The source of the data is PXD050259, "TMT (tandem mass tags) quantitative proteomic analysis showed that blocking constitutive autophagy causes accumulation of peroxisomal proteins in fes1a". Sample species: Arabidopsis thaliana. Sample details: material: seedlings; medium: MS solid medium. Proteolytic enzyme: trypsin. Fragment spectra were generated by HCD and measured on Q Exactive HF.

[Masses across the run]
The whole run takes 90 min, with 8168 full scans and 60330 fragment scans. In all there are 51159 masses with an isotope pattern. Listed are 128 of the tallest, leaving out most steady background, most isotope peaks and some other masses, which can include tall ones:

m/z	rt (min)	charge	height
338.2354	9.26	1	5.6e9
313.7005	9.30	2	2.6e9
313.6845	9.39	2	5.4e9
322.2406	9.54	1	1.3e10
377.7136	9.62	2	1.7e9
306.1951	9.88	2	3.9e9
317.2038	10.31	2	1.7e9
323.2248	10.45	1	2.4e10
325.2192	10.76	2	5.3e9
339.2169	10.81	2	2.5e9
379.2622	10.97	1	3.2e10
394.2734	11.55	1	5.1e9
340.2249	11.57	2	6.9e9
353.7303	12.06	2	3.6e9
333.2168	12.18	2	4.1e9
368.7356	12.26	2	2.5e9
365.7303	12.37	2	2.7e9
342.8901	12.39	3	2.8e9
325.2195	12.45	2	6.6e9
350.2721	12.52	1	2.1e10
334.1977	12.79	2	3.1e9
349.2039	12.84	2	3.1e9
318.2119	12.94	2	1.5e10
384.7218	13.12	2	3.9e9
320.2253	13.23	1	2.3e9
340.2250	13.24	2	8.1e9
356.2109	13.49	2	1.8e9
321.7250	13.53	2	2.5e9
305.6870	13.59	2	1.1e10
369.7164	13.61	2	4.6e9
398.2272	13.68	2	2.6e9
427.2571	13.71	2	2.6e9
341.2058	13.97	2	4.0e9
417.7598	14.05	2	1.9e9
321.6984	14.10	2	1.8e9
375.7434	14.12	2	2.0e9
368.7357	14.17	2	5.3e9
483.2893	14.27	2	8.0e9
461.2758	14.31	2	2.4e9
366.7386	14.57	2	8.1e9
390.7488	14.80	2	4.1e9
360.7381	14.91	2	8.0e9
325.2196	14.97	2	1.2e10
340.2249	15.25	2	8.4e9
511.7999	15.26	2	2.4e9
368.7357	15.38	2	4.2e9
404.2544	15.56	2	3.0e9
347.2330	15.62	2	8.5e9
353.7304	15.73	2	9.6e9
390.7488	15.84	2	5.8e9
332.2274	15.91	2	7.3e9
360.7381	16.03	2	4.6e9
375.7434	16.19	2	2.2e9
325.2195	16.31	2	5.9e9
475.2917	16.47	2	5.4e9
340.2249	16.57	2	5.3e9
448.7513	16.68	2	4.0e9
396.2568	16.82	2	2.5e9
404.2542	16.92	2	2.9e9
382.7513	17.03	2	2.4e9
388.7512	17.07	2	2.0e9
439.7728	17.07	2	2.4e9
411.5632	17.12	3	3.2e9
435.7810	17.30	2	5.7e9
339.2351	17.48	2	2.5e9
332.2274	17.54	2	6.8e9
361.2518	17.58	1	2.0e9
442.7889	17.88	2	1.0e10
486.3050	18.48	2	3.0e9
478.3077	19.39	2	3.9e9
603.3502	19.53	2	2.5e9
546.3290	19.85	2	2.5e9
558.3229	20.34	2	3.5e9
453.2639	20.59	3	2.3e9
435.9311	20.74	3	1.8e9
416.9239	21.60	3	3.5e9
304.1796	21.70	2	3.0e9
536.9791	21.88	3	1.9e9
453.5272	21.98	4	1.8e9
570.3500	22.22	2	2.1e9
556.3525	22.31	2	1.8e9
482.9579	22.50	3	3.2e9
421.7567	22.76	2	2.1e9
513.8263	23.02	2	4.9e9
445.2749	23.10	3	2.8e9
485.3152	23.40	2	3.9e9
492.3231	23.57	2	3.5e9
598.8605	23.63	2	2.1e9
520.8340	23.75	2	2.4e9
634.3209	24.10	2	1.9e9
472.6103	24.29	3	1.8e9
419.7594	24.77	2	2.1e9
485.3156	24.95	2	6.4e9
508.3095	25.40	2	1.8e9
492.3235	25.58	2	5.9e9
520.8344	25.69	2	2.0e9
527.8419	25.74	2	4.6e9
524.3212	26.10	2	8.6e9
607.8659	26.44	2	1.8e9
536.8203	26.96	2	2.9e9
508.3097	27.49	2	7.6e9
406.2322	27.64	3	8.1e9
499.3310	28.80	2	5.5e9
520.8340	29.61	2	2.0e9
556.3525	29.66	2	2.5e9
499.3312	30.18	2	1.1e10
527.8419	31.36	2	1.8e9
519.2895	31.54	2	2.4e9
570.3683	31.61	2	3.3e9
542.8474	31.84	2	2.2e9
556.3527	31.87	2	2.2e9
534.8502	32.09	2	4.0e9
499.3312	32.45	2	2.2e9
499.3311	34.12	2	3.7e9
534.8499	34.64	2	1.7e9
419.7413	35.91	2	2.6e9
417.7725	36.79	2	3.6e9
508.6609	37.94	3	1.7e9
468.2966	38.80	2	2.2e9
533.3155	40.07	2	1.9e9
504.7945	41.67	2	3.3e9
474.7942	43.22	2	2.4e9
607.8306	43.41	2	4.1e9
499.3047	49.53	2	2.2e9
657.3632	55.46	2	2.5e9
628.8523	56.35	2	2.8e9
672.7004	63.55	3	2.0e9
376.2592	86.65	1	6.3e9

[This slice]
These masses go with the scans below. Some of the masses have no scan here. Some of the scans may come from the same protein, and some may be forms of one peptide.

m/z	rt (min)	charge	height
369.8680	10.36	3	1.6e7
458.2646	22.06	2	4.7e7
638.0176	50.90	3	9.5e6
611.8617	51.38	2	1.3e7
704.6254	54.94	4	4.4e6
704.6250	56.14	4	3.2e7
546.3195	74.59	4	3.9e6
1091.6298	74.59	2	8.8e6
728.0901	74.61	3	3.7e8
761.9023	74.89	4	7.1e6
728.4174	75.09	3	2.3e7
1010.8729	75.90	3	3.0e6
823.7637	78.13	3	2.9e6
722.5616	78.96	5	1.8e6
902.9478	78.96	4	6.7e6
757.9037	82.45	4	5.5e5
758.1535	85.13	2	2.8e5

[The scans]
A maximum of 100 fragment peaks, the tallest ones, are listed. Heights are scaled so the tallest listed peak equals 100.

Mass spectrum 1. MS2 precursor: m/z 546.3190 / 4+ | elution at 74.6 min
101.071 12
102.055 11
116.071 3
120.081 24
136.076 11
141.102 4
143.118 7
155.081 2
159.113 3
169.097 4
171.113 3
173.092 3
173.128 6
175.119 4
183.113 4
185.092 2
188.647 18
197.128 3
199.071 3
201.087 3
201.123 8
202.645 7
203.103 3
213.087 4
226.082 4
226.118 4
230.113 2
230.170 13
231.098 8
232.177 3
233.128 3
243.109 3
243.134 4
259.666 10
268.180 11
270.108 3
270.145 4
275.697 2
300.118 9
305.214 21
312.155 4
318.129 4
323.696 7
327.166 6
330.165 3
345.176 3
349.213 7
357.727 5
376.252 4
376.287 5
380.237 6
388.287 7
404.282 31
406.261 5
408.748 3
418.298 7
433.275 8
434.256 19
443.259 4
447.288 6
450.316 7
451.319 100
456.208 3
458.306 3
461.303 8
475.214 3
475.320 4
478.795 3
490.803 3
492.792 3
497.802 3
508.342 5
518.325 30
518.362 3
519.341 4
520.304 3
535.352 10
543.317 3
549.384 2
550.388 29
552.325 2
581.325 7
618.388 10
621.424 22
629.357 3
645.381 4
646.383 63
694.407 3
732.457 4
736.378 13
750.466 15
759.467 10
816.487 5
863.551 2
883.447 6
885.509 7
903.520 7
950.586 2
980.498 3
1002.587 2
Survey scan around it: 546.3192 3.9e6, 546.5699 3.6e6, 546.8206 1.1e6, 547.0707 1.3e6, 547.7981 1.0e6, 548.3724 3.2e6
Annotation: 451.319 (y1 +K[TMTpro]); 550.388 (y2 +V); 275.697 (y2 2+); 621.424 (y3 +A); 750.466 (y4 +E); 863.551 (y5 +I); 950.586 (y6 +S); 404.282 (b1 +[TMTpro]-V); 518.325 (b2 +N); 646.383 (b3 +Q); 759.467 (b4 +I); 816.487 (b5 +G); 903.520 (b6 +S); 1002.587 (b7 +V); 732.457 (y4-H2O); 629.357 (b3-NH3); 885.509 (b6-H2O); 376.287 (a1); 618.388 (a3); 143.118 (int(IG-CO)); 171.113 (int(IG)); 173.092 (int(EA-CO)); 173.128 (int(VT-CO)); 183.113 (int(VT-H2O)); 201.087 (int(EA)); 201.123 (int(VT)); 203.103 (int(TE-CO)); 213.087 (int(TE-H2O)); 231.098 (int(TE)); 243.109 (int(NQ)); 243.134 (int(IE)); 300.118 (int(TES-H2O)); 312.155 (int(VTE-H2O)); 318.129 (int(TES)); 330.165 (int(VTE)); 345.176 (int(GSVT)); 101.071 (immonium Q); 102.055 (immonium E); 305.214 (whole tag)
Possible identities:
- [TMTpro]-VNQIGSVTESIEAVK[TMTpro] (0.99)
Protein: Bifunctional enolase 2/transcriptional activator (ENO2, P25696)

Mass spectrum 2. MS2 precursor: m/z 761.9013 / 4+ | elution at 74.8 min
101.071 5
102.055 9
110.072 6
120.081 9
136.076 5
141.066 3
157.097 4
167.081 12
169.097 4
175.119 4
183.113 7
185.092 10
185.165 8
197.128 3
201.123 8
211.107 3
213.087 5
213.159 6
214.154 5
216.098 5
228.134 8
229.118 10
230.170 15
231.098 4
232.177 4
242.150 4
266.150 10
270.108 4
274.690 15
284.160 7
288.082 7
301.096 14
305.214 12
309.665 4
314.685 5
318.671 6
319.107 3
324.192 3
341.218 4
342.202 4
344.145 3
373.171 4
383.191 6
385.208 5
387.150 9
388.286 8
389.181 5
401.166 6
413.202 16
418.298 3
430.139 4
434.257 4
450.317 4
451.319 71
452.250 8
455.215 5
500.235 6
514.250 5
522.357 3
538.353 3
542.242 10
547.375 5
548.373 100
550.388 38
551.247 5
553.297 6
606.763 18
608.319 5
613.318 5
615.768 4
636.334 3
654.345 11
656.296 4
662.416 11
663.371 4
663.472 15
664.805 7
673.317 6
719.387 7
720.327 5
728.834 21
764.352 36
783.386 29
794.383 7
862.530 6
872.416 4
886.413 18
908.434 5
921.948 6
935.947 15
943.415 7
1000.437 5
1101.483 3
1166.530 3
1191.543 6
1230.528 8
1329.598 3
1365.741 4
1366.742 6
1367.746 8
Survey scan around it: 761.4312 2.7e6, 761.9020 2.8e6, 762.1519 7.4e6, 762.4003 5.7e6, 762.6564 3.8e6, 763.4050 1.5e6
Annotation: 451.319 (y1 +K[TMTpro]); 548.373 (y2 +P); 274.690 (y2 2+); 662.416 (y3 +N); 862.530 (y5 +VT); 452.250 (b1 +[TMTpro]-M[Oxidation]); 553.297 (b2 +T); 654.345 (b3 +T); 783.386 (b4 +E); 943.415 (b5 +C[Carbamidomethyl]); 1000.437 (b6 +G); 1101.483 (b7 +T); 1230.528 (b8 +E); 1329.598 (b9 +V); 636.334 (b3-H2O); 719.387 (b4-CH4SO); 1166.530 (b8-CH4SO); 288.082 (int(GDD)); 301.096 (int(C[Carbamidomethyl]GT-H2O)); 319.107 (int(C[Carbamidomethyl]GT)); 341.218 (int(VQI)); 342.202 (int(DLL)); 344.145 (int(DDL)); 385.208 (int(IVGD)); 387.150 (int(VGDD)); 401.166 (int(GDDL)); 101.071 (immonium Q); 102.055 (immonium E); 305.214 (whole tag)
Possible identities:
- [TMTpro]-M[Oxidation]TTEC[Carbamidomethyl]GTEVQIVGDDLLVTNPK[TMTpro] (0.99)
Protein: Bifunctional enolase 2/transcriptional activator (ENO2, P25696)

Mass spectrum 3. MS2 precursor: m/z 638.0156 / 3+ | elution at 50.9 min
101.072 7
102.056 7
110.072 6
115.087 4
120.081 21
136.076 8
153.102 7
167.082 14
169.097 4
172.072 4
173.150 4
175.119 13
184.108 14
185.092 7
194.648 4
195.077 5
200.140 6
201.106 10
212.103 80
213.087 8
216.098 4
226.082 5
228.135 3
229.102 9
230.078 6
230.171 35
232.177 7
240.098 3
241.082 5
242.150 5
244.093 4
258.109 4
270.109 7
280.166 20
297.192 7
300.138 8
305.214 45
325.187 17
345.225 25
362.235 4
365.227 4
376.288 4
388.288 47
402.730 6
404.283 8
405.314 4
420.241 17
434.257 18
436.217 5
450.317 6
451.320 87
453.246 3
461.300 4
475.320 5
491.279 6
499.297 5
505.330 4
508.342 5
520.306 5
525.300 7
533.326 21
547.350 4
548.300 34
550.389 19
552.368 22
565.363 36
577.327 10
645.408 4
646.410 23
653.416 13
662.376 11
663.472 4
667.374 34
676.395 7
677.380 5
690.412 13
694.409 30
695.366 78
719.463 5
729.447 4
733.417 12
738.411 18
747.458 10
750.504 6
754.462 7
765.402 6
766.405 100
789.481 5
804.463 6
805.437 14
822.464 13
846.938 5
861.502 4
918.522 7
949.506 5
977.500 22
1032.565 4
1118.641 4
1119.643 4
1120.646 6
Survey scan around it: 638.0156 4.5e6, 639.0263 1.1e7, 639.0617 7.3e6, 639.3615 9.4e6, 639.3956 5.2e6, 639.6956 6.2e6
Annotation: 451.320 (y1 +K[TMTpro]); 565.363 (y2 +N); 694.409 (y3 +E); 822.464 (y4 +Q); 525.300 (y6 2+ +NI); 434.257 (b1 +[TMTpro]-E); 491.279 (b2 +G); 548.300 (b3 +G); 695.366 (b4 +F); 766.405 (b5 +A); 977.500 (b7 +PN); 547.350 (y2-H2O); 676.395 (y3-H2O); 677.380 (y3-NH3); 805.437 (y4-NH3); 402.730 (y4-H2O 2+); 918.522 (y5-NH3); 1032.565 (y6-NH3); 520.306 (a3); 667.374 (a4); 738.411 (a5); 949.506 (a7); 325.187 (int(PNI)); 453.246 (int(PNIQ)); 101.072 (immonium Q); 102.056 (immonium E); 120.081 (immonium F); 305.214 (whole tag)
Possible identities:
- [TMTpro]-EGGFAPNIQENK[TMTpro] (0.99)
Protein: Bifunctional enolase 2/transcriptional activator (ENO2, P25696)

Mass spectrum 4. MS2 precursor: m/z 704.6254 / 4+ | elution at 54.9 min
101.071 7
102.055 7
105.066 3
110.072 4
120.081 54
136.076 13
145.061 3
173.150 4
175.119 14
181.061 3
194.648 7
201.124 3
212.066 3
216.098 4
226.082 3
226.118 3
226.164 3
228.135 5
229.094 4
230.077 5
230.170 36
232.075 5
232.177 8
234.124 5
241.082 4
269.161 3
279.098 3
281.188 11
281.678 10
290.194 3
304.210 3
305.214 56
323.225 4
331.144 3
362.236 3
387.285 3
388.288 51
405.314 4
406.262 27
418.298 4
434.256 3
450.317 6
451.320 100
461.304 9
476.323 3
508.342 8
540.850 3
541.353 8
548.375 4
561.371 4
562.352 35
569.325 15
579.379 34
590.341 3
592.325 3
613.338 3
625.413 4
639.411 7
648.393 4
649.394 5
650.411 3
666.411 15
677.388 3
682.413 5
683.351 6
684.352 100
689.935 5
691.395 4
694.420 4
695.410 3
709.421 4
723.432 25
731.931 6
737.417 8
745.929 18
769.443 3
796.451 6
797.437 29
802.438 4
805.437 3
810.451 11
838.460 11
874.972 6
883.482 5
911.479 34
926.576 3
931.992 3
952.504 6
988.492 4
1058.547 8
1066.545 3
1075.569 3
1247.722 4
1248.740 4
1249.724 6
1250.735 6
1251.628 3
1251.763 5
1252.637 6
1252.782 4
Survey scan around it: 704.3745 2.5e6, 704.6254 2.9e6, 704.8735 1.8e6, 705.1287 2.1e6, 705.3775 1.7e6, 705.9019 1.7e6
Annotation: 451.320 (y1 +K[TMTpro]); 226.164 (y1 2+); 579.379 (y2 +Q); 290.194 (y2 2+); 666.411 (y3 +S); 723.432 (y4 +G); 838.460 (y5 +N[Deamidated]); 952.504 (y6 +N); 1066.545 (y7 +N); 406.262 (b1 +[TMTpro]-T); 569.325 (b2 +Y); 684.352 (b3 +D); 797.437 (b4 +L); 911.479 (b5 +N); 1058.547 (b6 +F); 745.929 (b7 2+ +K[TMTpro]); 810.451 (b8 2+ +E); 874.972 (b9 2+ +E); 931.992 (b10 2+ +N); 561.371 (y2-H2O); 562.352 (y2-NH3); 281.678 (y2-NH3 2+); 737.417 (b7-NH3 2+); 769.443 (a4); 883.482 (a5); 145.061 (int(GS)); 216.098 (int(SQ)); 228.135 (int(LN)); 229.094 (int(NN)); 230.077 (int(NN[Deamidated])); 279.098 (int(YD)); 691.395 (int(K[TMTpro]EE)); 694.420 (int(NFK[TMTpro])); 709.421 (int(FK[TMTpro]E)); 805.437 (int(K[TMTpro]EEN)); 101.071 (immonium Q); 102.055 (immonium E); 120.081 (immonium F); 136.076 (immonium Y); 305.214 (whole tag)
Possible identities:
- [TMTpro]-TYDLNFK[TMTpro]EENNN[Deamidated]GSQK[TMTpro] as its M+1 isotope (0.90)
Protein: Bifunctional enolase 2/transcriptional activator (ENO2, P25696)

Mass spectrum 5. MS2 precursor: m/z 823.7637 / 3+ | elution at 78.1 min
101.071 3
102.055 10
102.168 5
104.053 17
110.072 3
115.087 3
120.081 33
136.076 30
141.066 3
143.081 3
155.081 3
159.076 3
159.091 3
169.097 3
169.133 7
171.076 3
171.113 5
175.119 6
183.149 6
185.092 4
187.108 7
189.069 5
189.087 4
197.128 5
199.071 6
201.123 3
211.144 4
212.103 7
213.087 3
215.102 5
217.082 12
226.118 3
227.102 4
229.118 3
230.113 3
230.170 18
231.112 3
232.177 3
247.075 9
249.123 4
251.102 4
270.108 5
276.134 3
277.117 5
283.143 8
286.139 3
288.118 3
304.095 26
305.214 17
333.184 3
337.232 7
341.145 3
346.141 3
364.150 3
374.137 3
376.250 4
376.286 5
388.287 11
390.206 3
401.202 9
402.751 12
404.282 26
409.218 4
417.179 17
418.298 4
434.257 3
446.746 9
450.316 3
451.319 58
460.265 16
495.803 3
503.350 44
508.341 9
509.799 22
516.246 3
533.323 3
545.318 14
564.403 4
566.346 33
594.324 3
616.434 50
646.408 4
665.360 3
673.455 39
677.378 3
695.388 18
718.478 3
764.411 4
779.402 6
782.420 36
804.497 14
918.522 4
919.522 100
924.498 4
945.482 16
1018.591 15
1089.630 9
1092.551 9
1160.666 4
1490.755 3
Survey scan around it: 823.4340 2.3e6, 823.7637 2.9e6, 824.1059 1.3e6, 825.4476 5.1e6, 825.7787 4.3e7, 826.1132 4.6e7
Annotation: 451.319 (y1 +K[TMTpro]); 566.346 (y2 +D); 695.388 (y3 +E); 782.420 (y4 +S); 945.482 (y5 +Y); 1092.551 (y6 +F); 404.282 (b1 +[TMTpro]-V); 503.350 (b2 +V); 616.434 (b3 +I); 673.455 (b4 +G); 804.497 (b5 +M); 919.522 (b6 +D); 1018.591 (b7 +V); 1089.630 (b8 +A); 1160.666 (b9 +A); 677.378 (y3-H2O); 764.411 (y4-H2O); 376.286 (a1); 115.087 (int(AA-CO)); 141.066 (int(AS-H2O)); 143.081 (int(AA)); 159.076 (int(AS)); 171.113 (int(IG)); 187.108 (int(DV-CO)); 189.069 (int(GM)); 189.087 (int(SE-CO)); 199.071 (int(SE-H2O)); 212.103 (int(AAS-H2O)); 215.102 (int(DV)); 217.082 (int(SE)); 230.113 (int(AAS)); 247.075 (int(MD)); 249.123 (int(EF-CO)); 251.102 (int(YS)); 270.108 (int(ASE-H2O)); 277.117 (int(EF)); 286.139 (int(DVA)); 288.118 (int(ASE)); 304.095 (int(GMD)); 346.141 (int(MDV)); 364.150 (int(SEF)); 417.179 (int(IGMD)); 102.055 (immonium E); 104.053 (immonium M); 120.081 (immonium F); 136.076 (immonium Y); 305.214 (whole tag)
Possible identities:
- [TMTpro]-VVIGMDVAASEFYSEDK[TMTpro] as its M+1 isotope (0.99)
Protein: Bifunctional enolase 2/transcriptional activator (ENO2, P25696)

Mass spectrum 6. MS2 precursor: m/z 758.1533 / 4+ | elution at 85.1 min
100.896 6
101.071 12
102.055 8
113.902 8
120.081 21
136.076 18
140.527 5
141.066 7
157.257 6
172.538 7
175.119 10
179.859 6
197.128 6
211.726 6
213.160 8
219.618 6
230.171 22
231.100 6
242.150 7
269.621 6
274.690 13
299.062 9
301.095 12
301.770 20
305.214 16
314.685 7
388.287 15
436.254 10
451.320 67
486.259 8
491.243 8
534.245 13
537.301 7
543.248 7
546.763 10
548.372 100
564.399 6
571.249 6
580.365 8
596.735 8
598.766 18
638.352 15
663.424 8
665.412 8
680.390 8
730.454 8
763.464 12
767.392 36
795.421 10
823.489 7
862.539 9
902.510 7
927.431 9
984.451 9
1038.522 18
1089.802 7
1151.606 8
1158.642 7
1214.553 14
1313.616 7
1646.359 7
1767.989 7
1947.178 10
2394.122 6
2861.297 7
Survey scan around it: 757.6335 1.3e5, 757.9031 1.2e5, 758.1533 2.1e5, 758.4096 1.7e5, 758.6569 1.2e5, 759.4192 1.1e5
Annotation: 451.320 (y1 +K[TMTpro]); 548.372 (y2 +P); 274.690 (y2 2+); 763.464 (y4 +TN); 862.539 (y5 +V); 436.254 (b1 +[TMTpro]-M); 537.301 (b2 +T); 638.352 (b3 +T); 767.392 (b4 +E); 927.431 (b5 +C[Carbamidomethyl]); 984.451 (b6 +G); 1214.553 (b8 +TE); 1313.616 (b9 +V); 101.071 (immonium Q); 102.055 (immonium E); 305.214 (whole tag)
Possible identities:
- [TMTpro]-MTTEC[Carbamidomethyl]GTEVQIVGDDLLVTNPK[TMTpro] as its M+1 isotope (0.98)
Protein: Bifunctional enolase 2/transcriptional activator (ENO2, P25696)

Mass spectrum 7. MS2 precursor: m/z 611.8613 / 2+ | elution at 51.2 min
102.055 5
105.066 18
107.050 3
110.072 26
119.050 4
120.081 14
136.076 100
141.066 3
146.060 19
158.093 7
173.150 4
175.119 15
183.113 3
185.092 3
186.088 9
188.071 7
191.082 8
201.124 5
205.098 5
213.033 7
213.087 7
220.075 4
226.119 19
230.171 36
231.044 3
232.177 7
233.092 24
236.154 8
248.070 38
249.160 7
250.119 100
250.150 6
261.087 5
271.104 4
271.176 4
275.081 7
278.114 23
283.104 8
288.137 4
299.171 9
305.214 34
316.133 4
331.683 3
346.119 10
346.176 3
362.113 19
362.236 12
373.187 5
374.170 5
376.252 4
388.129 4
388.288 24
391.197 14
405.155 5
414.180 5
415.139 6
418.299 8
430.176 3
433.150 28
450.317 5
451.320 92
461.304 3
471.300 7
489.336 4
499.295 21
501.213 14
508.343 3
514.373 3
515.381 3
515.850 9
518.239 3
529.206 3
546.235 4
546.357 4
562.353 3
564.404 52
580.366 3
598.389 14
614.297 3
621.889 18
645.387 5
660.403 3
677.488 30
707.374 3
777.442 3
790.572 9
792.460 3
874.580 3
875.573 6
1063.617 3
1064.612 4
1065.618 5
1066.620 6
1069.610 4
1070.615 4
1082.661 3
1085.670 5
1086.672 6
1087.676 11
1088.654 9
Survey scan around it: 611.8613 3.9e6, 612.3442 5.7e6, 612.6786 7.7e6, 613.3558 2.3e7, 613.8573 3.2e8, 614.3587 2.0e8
Annotation: 451.320 (y1 +K[TMTpro]); 564.404 (y2 +L); 677.488 (y3 +L); 790.572 (y4 +L); 248.070 (b2 +SC[Carbamidomethyl]); 362.113 (b3 +N); 433.150 (b4 +A); 546.235 (b5 +L); 415.139 (b4-H2O); 529.206 (b5-NH3); 220.075 (a2); 405.155 (a4); 518.239 (a5); 299.171 (int(NAL)); 346.119 (int(C[Carbamidomethyl]NA)); 305.214 (whole tag)
Possible identities:
- SC[Carbamidomethyl]NALLLK[TMTpro] (0.99)
Protein: Bifunctional enolase 2/transcriptional activator (ENO2, P25696) (or a close relative)

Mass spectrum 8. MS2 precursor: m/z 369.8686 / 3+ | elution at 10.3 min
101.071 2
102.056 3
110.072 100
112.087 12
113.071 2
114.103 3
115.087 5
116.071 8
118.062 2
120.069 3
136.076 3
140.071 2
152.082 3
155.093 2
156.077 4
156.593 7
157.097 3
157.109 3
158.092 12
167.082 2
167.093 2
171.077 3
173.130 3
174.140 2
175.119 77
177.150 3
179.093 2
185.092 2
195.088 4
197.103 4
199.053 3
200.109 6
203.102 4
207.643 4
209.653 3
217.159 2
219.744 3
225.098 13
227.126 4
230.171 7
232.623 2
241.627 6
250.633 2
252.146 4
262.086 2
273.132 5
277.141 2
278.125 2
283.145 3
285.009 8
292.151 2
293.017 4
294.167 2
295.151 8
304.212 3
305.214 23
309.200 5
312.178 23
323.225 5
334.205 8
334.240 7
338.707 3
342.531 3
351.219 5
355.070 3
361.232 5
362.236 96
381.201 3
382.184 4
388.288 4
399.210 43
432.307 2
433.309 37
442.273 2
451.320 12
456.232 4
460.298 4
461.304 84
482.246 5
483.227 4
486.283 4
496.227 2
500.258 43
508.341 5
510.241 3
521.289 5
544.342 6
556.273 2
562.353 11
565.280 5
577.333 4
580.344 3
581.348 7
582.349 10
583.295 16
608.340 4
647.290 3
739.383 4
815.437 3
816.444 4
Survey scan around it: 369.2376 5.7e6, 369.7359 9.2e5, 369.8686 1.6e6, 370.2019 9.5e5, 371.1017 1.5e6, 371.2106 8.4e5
Annotation: 175.119 (y1 +R); 312.178 (y2 +H); 156.593 (y2 2+); 399.210 (y3 +S); 200.109 (y3 2+); 500.258 (y4 +T); 250.633 (y4 2+); 647.290 (y5 +M[Oxidation]); 362.236 (b1 +[TMTpro]-G); 461.304 (b2 +V); 608.340 (b3 +M[Oxidation]); 157.109 (y1-H2O); 158.092 (y1-NH3); 294.167 (y2-H2O); 295.151 (y2-NH3); 381.201 (y3-H2O); 382.184 (y3-NH3); 482.246 (y4-H2O); 483.227 (y4-NH3); 241.627 (y4-H2O 2+); 583.295 (y5-CH4SO); 544.342 (b3-CH4SO); 334.240 (a1); 433.309 (a2); 580.344 (a3); 197.103 (int(SH-CO)); 225.098 (int(SH)); 110.072 (immonium H); 112.087 (immonium R-NH3); 305.214 (whole tag)
Possible identities:
- [TMTpro]-GVM[Oxidation]TSHR (0.99)
Protein: Bifunctional enolase 2/transcriptional activator (ENO2, P25696)

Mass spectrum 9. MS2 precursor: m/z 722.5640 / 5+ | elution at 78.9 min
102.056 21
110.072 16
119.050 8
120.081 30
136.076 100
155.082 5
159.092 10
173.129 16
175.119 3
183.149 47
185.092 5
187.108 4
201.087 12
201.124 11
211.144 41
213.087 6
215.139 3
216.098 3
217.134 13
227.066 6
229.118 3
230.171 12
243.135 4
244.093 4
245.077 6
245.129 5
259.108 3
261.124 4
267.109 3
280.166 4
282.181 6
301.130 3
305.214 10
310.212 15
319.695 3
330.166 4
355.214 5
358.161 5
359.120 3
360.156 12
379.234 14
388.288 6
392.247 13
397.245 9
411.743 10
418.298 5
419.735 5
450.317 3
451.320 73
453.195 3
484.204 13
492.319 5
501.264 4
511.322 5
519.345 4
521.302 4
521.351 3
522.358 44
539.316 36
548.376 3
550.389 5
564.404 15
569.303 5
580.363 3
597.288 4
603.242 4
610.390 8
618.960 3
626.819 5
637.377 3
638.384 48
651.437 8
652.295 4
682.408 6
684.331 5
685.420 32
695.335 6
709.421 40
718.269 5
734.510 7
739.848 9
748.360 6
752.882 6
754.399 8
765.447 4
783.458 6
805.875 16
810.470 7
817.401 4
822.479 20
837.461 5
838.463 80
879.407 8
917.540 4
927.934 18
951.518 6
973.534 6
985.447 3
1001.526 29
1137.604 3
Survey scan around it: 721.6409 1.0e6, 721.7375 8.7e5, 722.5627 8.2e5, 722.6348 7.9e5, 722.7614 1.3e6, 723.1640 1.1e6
Annotation: 451.320 (y1 +K[TMTpro]); 522.358 (y2 +A); 685.420 (y3 +Y); 822.479 (y4 +H); 411.743 (y4 2+); 951.518 (y5 +E); 1137.604 (y6 +W); 569.303 (y6 2+); 626.819 (y7 2+ +D); 684.331 (y8 2+ +D); 748.360 (y9 2+ +Q); 805.875 (y10 2+ +D); 879.407 (y11 2+ +F); 927.934 (y12 2+ +P); 618.960 (y12 3+); 985.447 (y13 2+ +D); 392.247 (b1 +[TMTpro]-S); 539.316 (b2 +F); 638.384 (b3 +V); 709.421 (b4 +A); 838.463 (b5 +E); 1001.526 (b6 +Y); 739.848 (y9-NH3 2+); 521.302 (b2-H2O); 511.322 (a2); 610.390 (a3); 810.470 (a5); 973.534 (a6); 173.129 (int(SI-CO)); 183.149 (int(PI-CO)); 185.092 (int(DP-CO)); 187.108 (int(VS)); 201.087 (int(AE)); 201.124 (int(SI)); 211.144 (int(PI)); 213.087 (int(DP)); 215.139 (int(IE-CO)); 216.098 (int(DQ-CO)); 217.134 (int(PF-CO)); 227.066 (int(ED-H2O)); 243.135 (int(IE)); 244.093 (int(DQ)); 245.077 (int(ED)); 245.129 (int(PF)); 261.124 (int(YP)); 267.109 (int(EH)); 301.130 (int(HY)); 310.212 (int(PIV)); 330.166 (int(SIE)); 358.161 (int(IED)); 359.120 (int(DQD)); 360.156 (int(DPF)); 397.245 (int(PIVS)); 603.242 (int(PFDQD)); 718.269 (int(PFDQDD)); 102.056 (immonium E); 110.072 (immonium H); 120.081 (immonium F); 136.076 (immonium Y); 159.092 (immonium W); 305.214 (whole tag)
Possible identities:
- [TMTpro]-SFVAEYPIVSIEDPFDQDDWEHYAK[TMTpro] (0.99)
Protein: Bifunctional enolase 2/transcriptional activator (ENO2, P25696)

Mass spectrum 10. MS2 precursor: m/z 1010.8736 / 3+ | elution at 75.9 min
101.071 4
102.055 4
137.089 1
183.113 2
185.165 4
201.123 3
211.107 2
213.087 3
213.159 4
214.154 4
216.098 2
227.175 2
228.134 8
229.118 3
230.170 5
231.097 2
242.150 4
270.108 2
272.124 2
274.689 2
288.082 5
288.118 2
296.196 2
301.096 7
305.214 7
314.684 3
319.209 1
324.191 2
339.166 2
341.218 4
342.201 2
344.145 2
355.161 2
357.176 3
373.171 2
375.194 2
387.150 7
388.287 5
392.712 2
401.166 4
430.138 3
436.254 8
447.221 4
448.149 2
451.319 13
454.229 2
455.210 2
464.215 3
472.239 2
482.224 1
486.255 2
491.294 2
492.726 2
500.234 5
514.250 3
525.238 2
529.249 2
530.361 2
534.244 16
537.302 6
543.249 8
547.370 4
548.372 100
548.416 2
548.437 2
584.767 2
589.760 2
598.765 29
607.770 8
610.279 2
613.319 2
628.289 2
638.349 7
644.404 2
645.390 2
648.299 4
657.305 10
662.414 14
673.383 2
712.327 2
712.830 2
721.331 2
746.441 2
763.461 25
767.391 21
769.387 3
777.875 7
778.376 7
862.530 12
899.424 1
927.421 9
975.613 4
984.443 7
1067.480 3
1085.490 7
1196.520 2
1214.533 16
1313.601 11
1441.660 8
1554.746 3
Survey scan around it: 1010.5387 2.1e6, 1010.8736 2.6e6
Annotation: 451.319 (y1 +K[TMTpro]); 548.372 (y2 +P); 274.689 (y2 2+); 662.414 (y3 +N); 763.461 (y4 +T); 862.530 (y5 +V); 975.613 (y6 +L); 436.254 (b1 +[TMTpro]-M); 537.302 (b2 +T); 638.349 (b3 +T); 767.391 (b4 +E); 927.421 (b5 +C[Carbamidomethyl]); 984.443 (b6 +G); 1085.490 (b7 +T); 1214.533 (b8 +E); 1313.601 (b9 +V); 1441.660 (b10 +Q); 1554.746 (b11 +I); 530.361 (y2-H2O); 644.404 (y3-H2O); 645.390 (y3-NH3); 746.441 (y4-NH3); 1067.480 (b7-H2O); 1196.520 (b8-H2O); 899.424 (a5); 183.113 (int(VT-H2O)); 185.165 (int(IV-CO)); 201.123 (int(VT)); 211.107 (int(EV-H2O)); 213.087 (int(TE-H2O)); 213.159 (int(IV)); 214.154 (int(QI-CO)); 216.098 (int(TN)); 227.175 (int(LL)); 228.134 (int(VQ)); 229.118 (int(EV)); 231.097 (int(TE)); 242.150 (int(QI)); 270.108 (int(GTE-H2O)); 272.124 (int(VGD)); 288.082 (int(GDD)); 288.118 (int(GTE)); 339.166 (int(EVQ-H2O)); 341.218 (int(VQI)); 342.201 (int(DLL)); 344.145 (int(DDL)); 357.176 (int(EVQ)); 387.150 (int(VGDD)); 401.166 (int(GDDL)); 448.149 (int(TEC[Carbamidomethyl]G)); 101.071 (immonium Q); 102.055 (immonium E); 305.214 (whole tag)
Possible identities:
- [TMTpro]-MTTEC[Carbamidomethyl]GTEVQIVGDDLLVTNPK[TMTpro] as its M+2 isotope (0.99)
Protein: Bifunctional enolase 2/transcriptional activator (ENO2, P25696)

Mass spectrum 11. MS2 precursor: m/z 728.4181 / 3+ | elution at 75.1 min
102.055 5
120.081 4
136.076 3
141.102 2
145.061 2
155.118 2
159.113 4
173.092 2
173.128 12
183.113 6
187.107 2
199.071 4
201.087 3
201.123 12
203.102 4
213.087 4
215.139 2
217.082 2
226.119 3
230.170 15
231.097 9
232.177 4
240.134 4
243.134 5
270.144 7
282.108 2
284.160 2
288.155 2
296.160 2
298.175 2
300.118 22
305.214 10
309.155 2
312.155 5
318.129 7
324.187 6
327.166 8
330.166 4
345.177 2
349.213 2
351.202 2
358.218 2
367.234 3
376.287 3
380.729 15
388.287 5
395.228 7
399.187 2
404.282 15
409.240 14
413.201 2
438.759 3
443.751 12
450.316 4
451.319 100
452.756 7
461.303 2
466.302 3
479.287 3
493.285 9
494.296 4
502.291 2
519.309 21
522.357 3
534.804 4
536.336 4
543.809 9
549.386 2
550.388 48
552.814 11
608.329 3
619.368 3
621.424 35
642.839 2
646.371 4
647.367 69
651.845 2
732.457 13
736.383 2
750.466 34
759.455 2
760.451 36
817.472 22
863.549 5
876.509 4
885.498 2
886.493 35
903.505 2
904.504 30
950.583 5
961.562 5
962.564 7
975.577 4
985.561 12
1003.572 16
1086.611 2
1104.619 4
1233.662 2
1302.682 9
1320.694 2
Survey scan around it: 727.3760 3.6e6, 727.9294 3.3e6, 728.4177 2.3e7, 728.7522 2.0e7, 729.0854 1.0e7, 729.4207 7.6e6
Against scan 1, this peptide measures about 0.99 Da heavier. Shared peaks include scan 1's b1, y1, y2, y3, y4, y5 and y6. Shifted by that mass: scan 1's b2 to 519.309, b3 to 647.367, b4 to 760.451, b5 to 817.472, b6 to 904.504.
Annotation: 451.319 (y1 +K[TMTpro]); 550.388 (y2 +V); 621.424 (y3 +A); 750.466 (y4 +E); 863.549 (y5 +I); 950.583 (y6 +S); 404.282 (b1 +[TMTpro]-V); 519.309 (b2 +N[Deamidated]); 647.367 (b3 +Q); 760.451 (b4 +I); 817.472 (b5 +G); 904.504 (b6 +S); 1003.572 (b7 +V); 1104.619 (b8 +T); 1233.662 (b9 +E); 1320.694 (b10 +S); 732.457 (y4-H2O); 886.493 (b6-H2O); 985.561 (b7-H2O); 1086.611 (b8-H2O); 1302.682 (b10-H2O); 376.287 (a1); 619.368 (a3); 876.509 (a6); 975.577 (a7); 145.061 (int(GS)); 159.113 (int(SV-CO)); 173.092 (int(EA-CO)); 173.128 (int(VT-CO)); 183.113 (int(VT-H2O)); 187.107 (int(SV)); 199.071 (int(ES-H2O)); 201.087 (int(EA)); 201.123 (int(VT)); 203.102 (int(TE-CO)); 213.087 (int(TE-H2O)); 215.139 (int(IE-CO)); 217.082 (int(ES)); 231.097 (int(TE)); 243.134 (int(IE)); 270.144 (int(SVT-H2O)); 288.155 (int(SVT)); 300.118 (int(TES-H2O)); 312.155 (int(VTE-H2O)); 318.129 (int(TES)); 330.166 (int(VTE)); 345.177 (int(GSVT)); 102.055 (immonium E); 305.214 (whole tag)
Possible identities:
- [TMTpro]-VN[Deamidated]QIGSVTESIEAVK[TMTpro] (0.99)
Protein: Bifunctional enolase 2/transcriptional activator (ENO2, P25696)

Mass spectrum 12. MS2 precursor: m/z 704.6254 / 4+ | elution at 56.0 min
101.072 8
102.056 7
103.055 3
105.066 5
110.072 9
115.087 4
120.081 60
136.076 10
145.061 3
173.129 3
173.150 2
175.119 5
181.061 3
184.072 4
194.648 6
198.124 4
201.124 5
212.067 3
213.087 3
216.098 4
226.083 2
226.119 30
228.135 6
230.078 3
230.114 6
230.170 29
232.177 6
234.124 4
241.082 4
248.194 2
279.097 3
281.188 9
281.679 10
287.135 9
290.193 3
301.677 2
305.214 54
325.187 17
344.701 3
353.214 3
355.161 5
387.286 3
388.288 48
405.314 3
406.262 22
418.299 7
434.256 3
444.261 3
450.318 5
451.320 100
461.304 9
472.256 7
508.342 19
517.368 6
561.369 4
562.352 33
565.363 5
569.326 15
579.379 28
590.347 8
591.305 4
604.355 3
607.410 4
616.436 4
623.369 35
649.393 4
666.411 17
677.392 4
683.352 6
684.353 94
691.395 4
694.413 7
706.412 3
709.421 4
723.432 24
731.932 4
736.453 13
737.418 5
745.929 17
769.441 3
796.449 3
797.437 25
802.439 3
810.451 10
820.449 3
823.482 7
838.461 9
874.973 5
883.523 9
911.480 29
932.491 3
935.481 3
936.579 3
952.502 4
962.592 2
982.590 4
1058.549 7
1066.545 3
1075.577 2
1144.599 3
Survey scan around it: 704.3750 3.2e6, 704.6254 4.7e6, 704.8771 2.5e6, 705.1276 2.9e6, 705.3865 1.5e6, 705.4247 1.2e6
Annotation: 451.320 (y1 +K[TMTpro]); 579.379 (y2 +Q); 290.193 (y2 2+); 666.411 (y3 +S); 723.432 (y4 +G); 838.461 (y5 +N[Deamidated]); 952.502 (y6 +N); 1066.545 (y7 +N); 406.262 (b1 +[TMTpro]-T); 569.326 (b2 +Y); 684.353 (b3 +D); 797.437 (b4 +L); 911.480 (b5 +N); 1058.549 (b6 +F); 745.929 (b7 2+ +K[TMTpro]); 810.451 (b8 2+ +E); 874.973 (b9 2+ +E); 561.369 (y2-H2O); 562.352 (y2-NH3); 281.679 (y2-NH3 2+); 706.412 (y4-NH3); 353.214 (y4-H2O 2+); 820.449 (y5-H2O); 935.481 (y6-NH3); 737.418 (b7-NH3 2+); 769.441 (a4); 145.061 (int(GS)); 216.098 (int(SQ)); 228.135 (int(LN)); 230.078 (int(NN[Deamidated])); 279.097 (int(YD)); 691.395 (int(K[TMTpro]EE)); 709.421 (int(FK[TMTpro]E)); 101.072 (immonium Q); 102.056 (immonium E); 120.081 (immonium F); 136.076 (immonium Y); 305.214 (whole tag)
Possible identities:
- [TMTpro]-TYDLNFK[TMTpro]EENNN[Deamidated]GSQK[TMTpro] as its M+1 isotope (0.85)
Protein: Bifunctional enolase 2/transcriptional activator (ENO2, P25696)

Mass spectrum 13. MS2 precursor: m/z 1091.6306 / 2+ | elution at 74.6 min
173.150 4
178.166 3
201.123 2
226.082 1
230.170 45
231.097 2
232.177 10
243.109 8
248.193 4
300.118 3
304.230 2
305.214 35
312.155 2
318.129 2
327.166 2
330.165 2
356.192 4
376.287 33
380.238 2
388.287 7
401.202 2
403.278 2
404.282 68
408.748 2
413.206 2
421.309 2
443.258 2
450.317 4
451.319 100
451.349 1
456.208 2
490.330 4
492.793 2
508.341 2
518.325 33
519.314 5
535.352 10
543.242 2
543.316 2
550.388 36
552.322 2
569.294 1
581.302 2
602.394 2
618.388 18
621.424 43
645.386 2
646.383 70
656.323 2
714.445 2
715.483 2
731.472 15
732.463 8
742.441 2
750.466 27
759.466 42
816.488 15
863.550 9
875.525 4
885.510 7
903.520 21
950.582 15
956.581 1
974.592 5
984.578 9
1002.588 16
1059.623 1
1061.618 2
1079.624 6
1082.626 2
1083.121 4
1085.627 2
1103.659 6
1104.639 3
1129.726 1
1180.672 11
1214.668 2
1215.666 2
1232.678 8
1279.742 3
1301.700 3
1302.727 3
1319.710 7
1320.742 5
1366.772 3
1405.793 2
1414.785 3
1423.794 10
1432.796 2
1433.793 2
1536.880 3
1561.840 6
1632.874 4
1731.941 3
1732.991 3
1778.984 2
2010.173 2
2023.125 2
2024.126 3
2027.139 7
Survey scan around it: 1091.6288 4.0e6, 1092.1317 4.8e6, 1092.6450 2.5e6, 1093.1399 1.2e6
The same neutral mass as scan 1, at another charge and at about the same time. Shared peaks include that scan's b6, b7, y1, y2, y3, y4, y5 and y6.
Annotation: 451.319 (y1 +K[TMTpro]); 550.388 (y2 +V); 621.424 (y3 +A); 750.466 (y4 +E); 863.550 (y5 +I); 950.582 (y6 +S); 1079.624 (y7 +E); 1180.672 (y8 +T); 1279.742 (y9 +V); 1366.772 (y10 +S); 1423.794 (y11 +G); 1536.880 (y12 +I); 1778.984 (y14 +NQ); 404.282 (b1 +[TMTpro]-V); 518.325 (b2 +N); 646.383 (b3 +Q); 759.466 (b4 +I); 816.488 (b5 +G); 903.520 (b6 +S); 1002.588 (b7 +V); 1232.678 (b9 +TE); 1319.710 (b10 +S); 1432.796 (b11 +I); 1561.840 (b12 +E); 1632.874 (b13 +A); 1731.941 (b14 +V); 732.463 (y4-H2O); 1061.618 (y7-H2O); 1405.793 (y11-H2O); 742.441 (b4-NH3); 885.510 (b6-H2O); 984.578 (b7-H2O); 1085.627 (b8-H2O); 1214.668 (b9-H2O); 1301.700 (b10-H2O); 1414.785 (b11-H2O); 376.287 (a1); 490.330 (a2); 618.388 (a3); 731.472 (a4); 875.525 (a6); 974.592 (a7); 1082.626 (precursor-H2O 2+); 1083.121 (precursor-NH3 2+); 201.123 (int(VT)); 231.097 (int(TE)); 243.109 (int(NQ)); 300.118 (int(TES-H2O)); 312.155 (int(VTE-H2O)); 318.129 (int(TES)); 330.165 (int(VTE)); 356.192 (int(NQI)); 401.202 (int(SIEA)); 305.214 (whole tag); 1215.666 (b9-H2O isotope); 1433.793 (b11 isotope)
Possible identities:
- [TMTpro]-VNQIGSVTESIEAVK[TMTpro] (0.99)
Protein: Bifunctional enolase 2/transcriptional activator (ENO2, P25696)

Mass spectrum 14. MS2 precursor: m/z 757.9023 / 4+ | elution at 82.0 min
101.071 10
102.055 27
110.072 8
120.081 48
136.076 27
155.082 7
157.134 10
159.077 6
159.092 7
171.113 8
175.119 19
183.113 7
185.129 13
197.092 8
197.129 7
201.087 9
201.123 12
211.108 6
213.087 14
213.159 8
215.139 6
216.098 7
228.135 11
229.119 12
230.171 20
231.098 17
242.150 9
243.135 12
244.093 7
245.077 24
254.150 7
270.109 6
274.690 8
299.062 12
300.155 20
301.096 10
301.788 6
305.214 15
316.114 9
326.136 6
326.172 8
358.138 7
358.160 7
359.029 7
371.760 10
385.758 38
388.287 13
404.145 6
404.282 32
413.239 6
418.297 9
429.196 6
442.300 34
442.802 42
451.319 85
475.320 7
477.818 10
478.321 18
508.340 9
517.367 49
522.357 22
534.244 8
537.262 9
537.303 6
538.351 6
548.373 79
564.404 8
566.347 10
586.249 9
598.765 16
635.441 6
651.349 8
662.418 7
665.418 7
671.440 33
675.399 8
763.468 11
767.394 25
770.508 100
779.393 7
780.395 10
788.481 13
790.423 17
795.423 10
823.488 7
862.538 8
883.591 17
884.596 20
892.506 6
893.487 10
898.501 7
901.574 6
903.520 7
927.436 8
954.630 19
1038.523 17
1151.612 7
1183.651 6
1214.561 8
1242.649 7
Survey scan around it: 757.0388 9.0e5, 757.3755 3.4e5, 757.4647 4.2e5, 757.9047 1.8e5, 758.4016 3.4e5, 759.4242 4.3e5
Against scan 2, this peptide measures about 16.00 Da lighter. Recurring here: scan 2's y1, y2, y2 2+, y3 and y5. Moved by the same mass: that scan's b2 to 537.303, b4 to 767.394, b5 to 927.436.
Annotation: 451.319 (y1 +K[TMTpro]); 548.373 (y2 +P); 274.690 (y2 2+); 662.418 (y3 +N); 763.468 (y4 +T); 862.538 (y5 +V); 537.303 (b2 +[TMTpro]-MT); 767.394 (b4 +TE); 927.436 (b5 +C[Carbamidomethyl]); 101.071 (immonium Q); 102.055 (immonium E); 305.214 (whole tag)
Possible identities:
- [TMTpro]-MTTEC[Carbamidomethyl]GTEVQIVGDDLLVTNPK[TMTpro] (0.90)
Protein: Bifunctional enolase 2/transcriptional activator (ENO2, P25696)

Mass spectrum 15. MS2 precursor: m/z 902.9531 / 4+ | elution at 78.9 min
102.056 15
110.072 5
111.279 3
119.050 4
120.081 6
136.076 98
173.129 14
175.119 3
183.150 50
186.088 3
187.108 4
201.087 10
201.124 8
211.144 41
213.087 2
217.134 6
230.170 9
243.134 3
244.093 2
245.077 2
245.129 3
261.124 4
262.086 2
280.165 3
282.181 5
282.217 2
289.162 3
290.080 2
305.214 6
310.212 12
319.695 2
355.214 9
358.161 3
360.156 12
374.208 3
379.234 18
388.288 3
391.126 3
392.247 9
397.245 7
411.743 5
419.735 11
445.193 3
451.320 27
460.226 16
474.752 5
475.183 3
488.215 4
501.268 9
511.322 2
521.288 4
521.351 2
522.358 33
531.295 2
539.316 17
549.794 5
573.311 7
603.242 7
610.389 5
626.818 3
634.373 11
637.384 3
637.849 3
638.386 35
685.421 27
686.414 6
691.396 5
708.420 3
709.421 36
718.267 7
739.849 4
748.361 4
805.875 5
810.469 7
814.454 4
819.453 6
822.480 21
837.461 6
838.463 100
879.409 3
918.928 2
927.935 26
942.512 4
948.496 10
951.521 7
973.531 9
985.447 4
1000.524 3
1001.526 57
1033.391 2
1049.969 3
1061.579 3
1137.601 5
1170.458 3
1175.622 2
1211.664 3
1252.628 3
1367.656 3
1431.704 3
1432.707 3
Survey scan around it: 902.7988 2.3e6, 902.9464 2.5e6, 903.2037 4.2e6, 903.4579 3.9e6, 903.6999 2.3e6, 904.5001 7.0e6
Same neutral mass as scan 9, in a different charge state and at about the same time. Recurring here: scan 9's y5, y6, y7 2+, y9 2+, y10 2+, y11 2+, y12 2+ and y13 2+.
Annotation: 451.320 (y1 +K[TMTpro]); 522.358 (y2 +A); 685.421 (y3 +Y); 822.480 (y4 +H); 411.743 (y4 2+); 951.521 (y5 +E); 1137.601 (y6 +W); 1252.628 (y7 +D); 626.818 (y7 2+); 1367.656 (y8 +D); 748.361 (y9 2+ +Q); 805.875 (y10 2+ +D); 879.409 (y11 2+ +F); 927.935 (y12 2+ +P); 985.447 (y13 2+ +D); 1049.969 (y14 2+ +E); 392.247 (b1 +[TMTpro]-S); 539.316 (b2 +F); 638.386 (b3 +V); 709.421 (b4 +A); 838.463 (b5 +E); 1001.526 (b6 +Y); 1211.664 (b8 +PI); 739.849 (y9-NH3 2+); 918.928 (y12-H2O 2+); 511.322 (a2); 610.389 (a3); 810.469 (a5); 973.531 (a6); 173.129 (int(SI-CO)); 183.150 (int(PI-CO)); 187.108 (int(VS)); 201.087 (int(AE)); 201.124 (int(SI)); 211.144 (int(PI)); 213.087 (int(DP)); 217.134 (int(PF-CO)); 243.134 (int(IE)); 244.093 (int(DQ)); 245.077 (int(ED)); 245.129 (int(PF)); 261.124 (int(YP)); 310.212 (int(PIV)); 358.161 (int(IED)); 360.156 (int(DPF)); 374.208 (int(YPI)); 397.245 (int(PIVS)); 445.193 (int(SIED)); 475.183 (int(DPFD)); 488.215 (int(PFDQ)); 603.242 (int(PFDQD)); 718.267 (int(PFDQDD)); 102.056 (immonium E); 110.072 (immonium H); 120.081 (immonium F); 136.076 (immonium Y); 305.214 (whole tag)
Possible identities:
- [TMTpro]-SFVAEYPIVSIEDPFDQDDWEHYAK[TMTpro] (0.99)
Protein: Bifunctional enolase 2/transcriptional activator (ENO2, P25696)

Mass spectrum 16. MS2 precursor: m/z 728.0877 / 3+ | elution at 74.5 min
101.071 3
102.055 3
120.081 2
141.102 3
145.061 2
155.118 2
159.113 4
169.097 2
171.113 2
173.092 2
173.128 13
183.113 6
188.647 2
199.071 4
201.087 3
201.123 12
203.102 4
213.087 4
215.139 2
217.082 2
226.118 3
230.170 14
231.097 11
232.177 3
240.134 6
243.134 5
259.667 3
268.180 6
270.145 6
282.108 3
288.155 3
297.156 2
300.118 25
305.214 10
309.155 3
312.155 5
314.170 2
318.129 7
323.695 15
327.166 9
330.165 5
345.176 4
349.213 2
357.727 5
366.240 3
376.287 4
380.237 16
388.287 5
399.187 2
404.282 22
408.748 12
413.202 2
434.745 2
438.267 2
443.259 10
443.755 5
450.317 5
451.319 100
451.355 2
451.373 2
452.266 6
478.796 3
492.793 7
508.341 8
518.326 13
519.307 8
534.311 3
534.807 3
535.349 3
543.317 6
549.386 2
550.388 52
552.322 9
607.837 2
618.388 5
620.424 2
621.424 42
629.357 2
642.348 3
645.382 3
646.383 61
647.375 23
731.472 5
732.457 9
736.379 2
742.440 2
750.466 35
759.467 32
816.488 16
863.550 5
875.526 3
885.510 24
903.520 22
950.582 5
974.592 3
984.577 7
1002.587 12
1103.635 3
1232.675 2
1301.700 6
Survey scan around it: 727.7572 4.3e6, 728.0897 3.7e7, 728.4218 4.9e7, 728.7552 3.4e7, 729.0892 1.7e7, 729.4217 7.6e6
Same neutral mass as scan 13, at another charge and at about the same time. Recurring here: scan 13's b7, b9, y1, y2, y3, y4, y5 and y6.
Annotation: 451.319 (y1 +K[TMTpro]); 550.388 (y2 +V); 621.424 (y3 +A); 750.466 (y4 +E); 863.550 (y5 +I); 950.582 (y6 +S); 404.282 (b1 +[TMTpro]-V); 518.326 (b2 +N); 646.383 (b3 +Q); 759.467 (b4 +I); 816.488 (b5 +G); 903.520 (b6 +S); 1002.587 (b7 +V); 1103.635 (b8 +T); 1232.675 (b9 +E); 732.457 (y4-H2O); 629.357 (b3-NH3); 742.440 (b4-NH3); 885.510 (b6-H2O); 984.577 (b7-H2O); 1301.700 (b10-H2O); 376.287 (a1); 618.388 (a3); 731.472 (a4); 875.526 (a6); 974.592 (a7); 145.061 (int(GS)); 171.113 (int(IG)); 173.092 (int(EA-CO)); 173.128 (int(VT-CO)); 183.113 (int(VT-H2O)); 199.071 (int(ES-H2O)); 201.087 (int(EA)); 201.123 (int(VT)); 203.102 (int(TE-CO)); 213.087 (int(TE-H2O)); 215.139 (int(IE-CO)); 217.082 (int(ES)); 231.097 (int(TE)); 243.134 (int(IE)); 270.145 (int(SVT-H2O)); 288.155 (int(SVT)); 300.118 (int(TES-H2O)); 312.155 (int(VTE-H2O)); 314.170 (int(IEA)); 318.129 (int(TES)); 330.165 (int(VTE)); 345.176 (int(GSVT)); 101.071 (immonium Q); 102.055 (immonium E); 305.214 (whole tag)
Possible identities:
- [TMTpro]-VNQIGSVTESIEAVK[TMTpro] (0.99)
Protein: Bifunctional enolase 2/transcriptional activator (ENO2, P25696)

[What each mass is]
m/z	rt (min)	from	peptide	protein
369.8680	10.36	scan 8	[TMTpro]-GVM[Oxidation]TSHR	ENO2
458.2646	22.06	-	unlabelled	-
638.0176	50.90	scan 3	[TMTpro]-EGGFAPNIQENK[TMTpro]	ENO2
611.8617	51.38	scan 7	SC[Carbamidomethyl]NALLLK[TMTpro]	ENO2 (or a close relative)
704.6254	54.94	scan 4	[TMTpro]-TYDLNFK[TMTpro]EENNN[Deamidated]GSQK[TMTpro] as its M+1 isotope	ENO2
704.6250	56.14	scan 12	[TMTpro]-TYDLNFK[TMTpro]EENNN[Deamidated]GSQK[TMTpro] as its M+1 isotope	ENO2
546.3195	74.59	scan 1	[TMTpro]-VNQIGSVTESIEAVK[TMTpro]	ENO2
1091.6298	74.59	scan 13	[TMTpro]-VNQIGSVTESIEAVK[TMTpro]	ENO2
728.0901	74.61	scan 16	[TMTpro]-VNQIGSVTESIEAVK[TMTpro]	ENO2
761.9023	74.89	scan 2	[TMTpro]-M[Oxidation]TTEC[Carbamidomethyl]GTEVQIVGDDLLVTNPK[TMTpro]	ENO2
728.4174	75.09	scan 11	[TMTpro]-VN[Deamidated]QIGSVTESIEAVK[TMTpro]	ENO2
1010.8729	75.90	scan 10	[TMTpro]-MTTEC[Carbamidomethyl]GTEVQIVGDDLLVTNPK[TMTpro] as its M+2 isotope	ENO2
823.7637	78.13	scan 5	[TMTpro]-VVIGMDVAASEFYSEDK[TMTpro] as its M+1 isotope	ENO2
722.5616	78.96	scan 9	[TMTpro]-SFVAEYPIVSIEDPFDQDDWEHYAK[TMTpro]	ENO2
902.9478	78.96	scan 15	[TMTpro]-SFVAEYPIVSIEDPFDQDDWEHYAK[TMTpro]	ENO2
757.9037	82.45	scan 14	[TMTpro]-MTTEC[Carbamidomethyl]GTEVQIVGDDLLVTNPK[TMTpro]	ENO2
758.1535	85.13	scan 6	[TMTpro]-MTTEC[Carbamidomethyl]GTEVQIVGDDLLVTNPK[TMTpro] as its M+1 isotope	ENO2

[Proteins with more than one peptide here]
- Scans 1, 2, 3, 4, 5, 6, 7, 8, 9, 10, 11, 12, 13, 14, 15 and 16: 8 peptides of Bifunctional enolase 2/transcriptional activator (ENO2, P25696). These scans cover residues 215-226, 245-277, 289-335, 345-367 and 375-381 of its 444 residues. 1 of the peptides could also come from a close relative.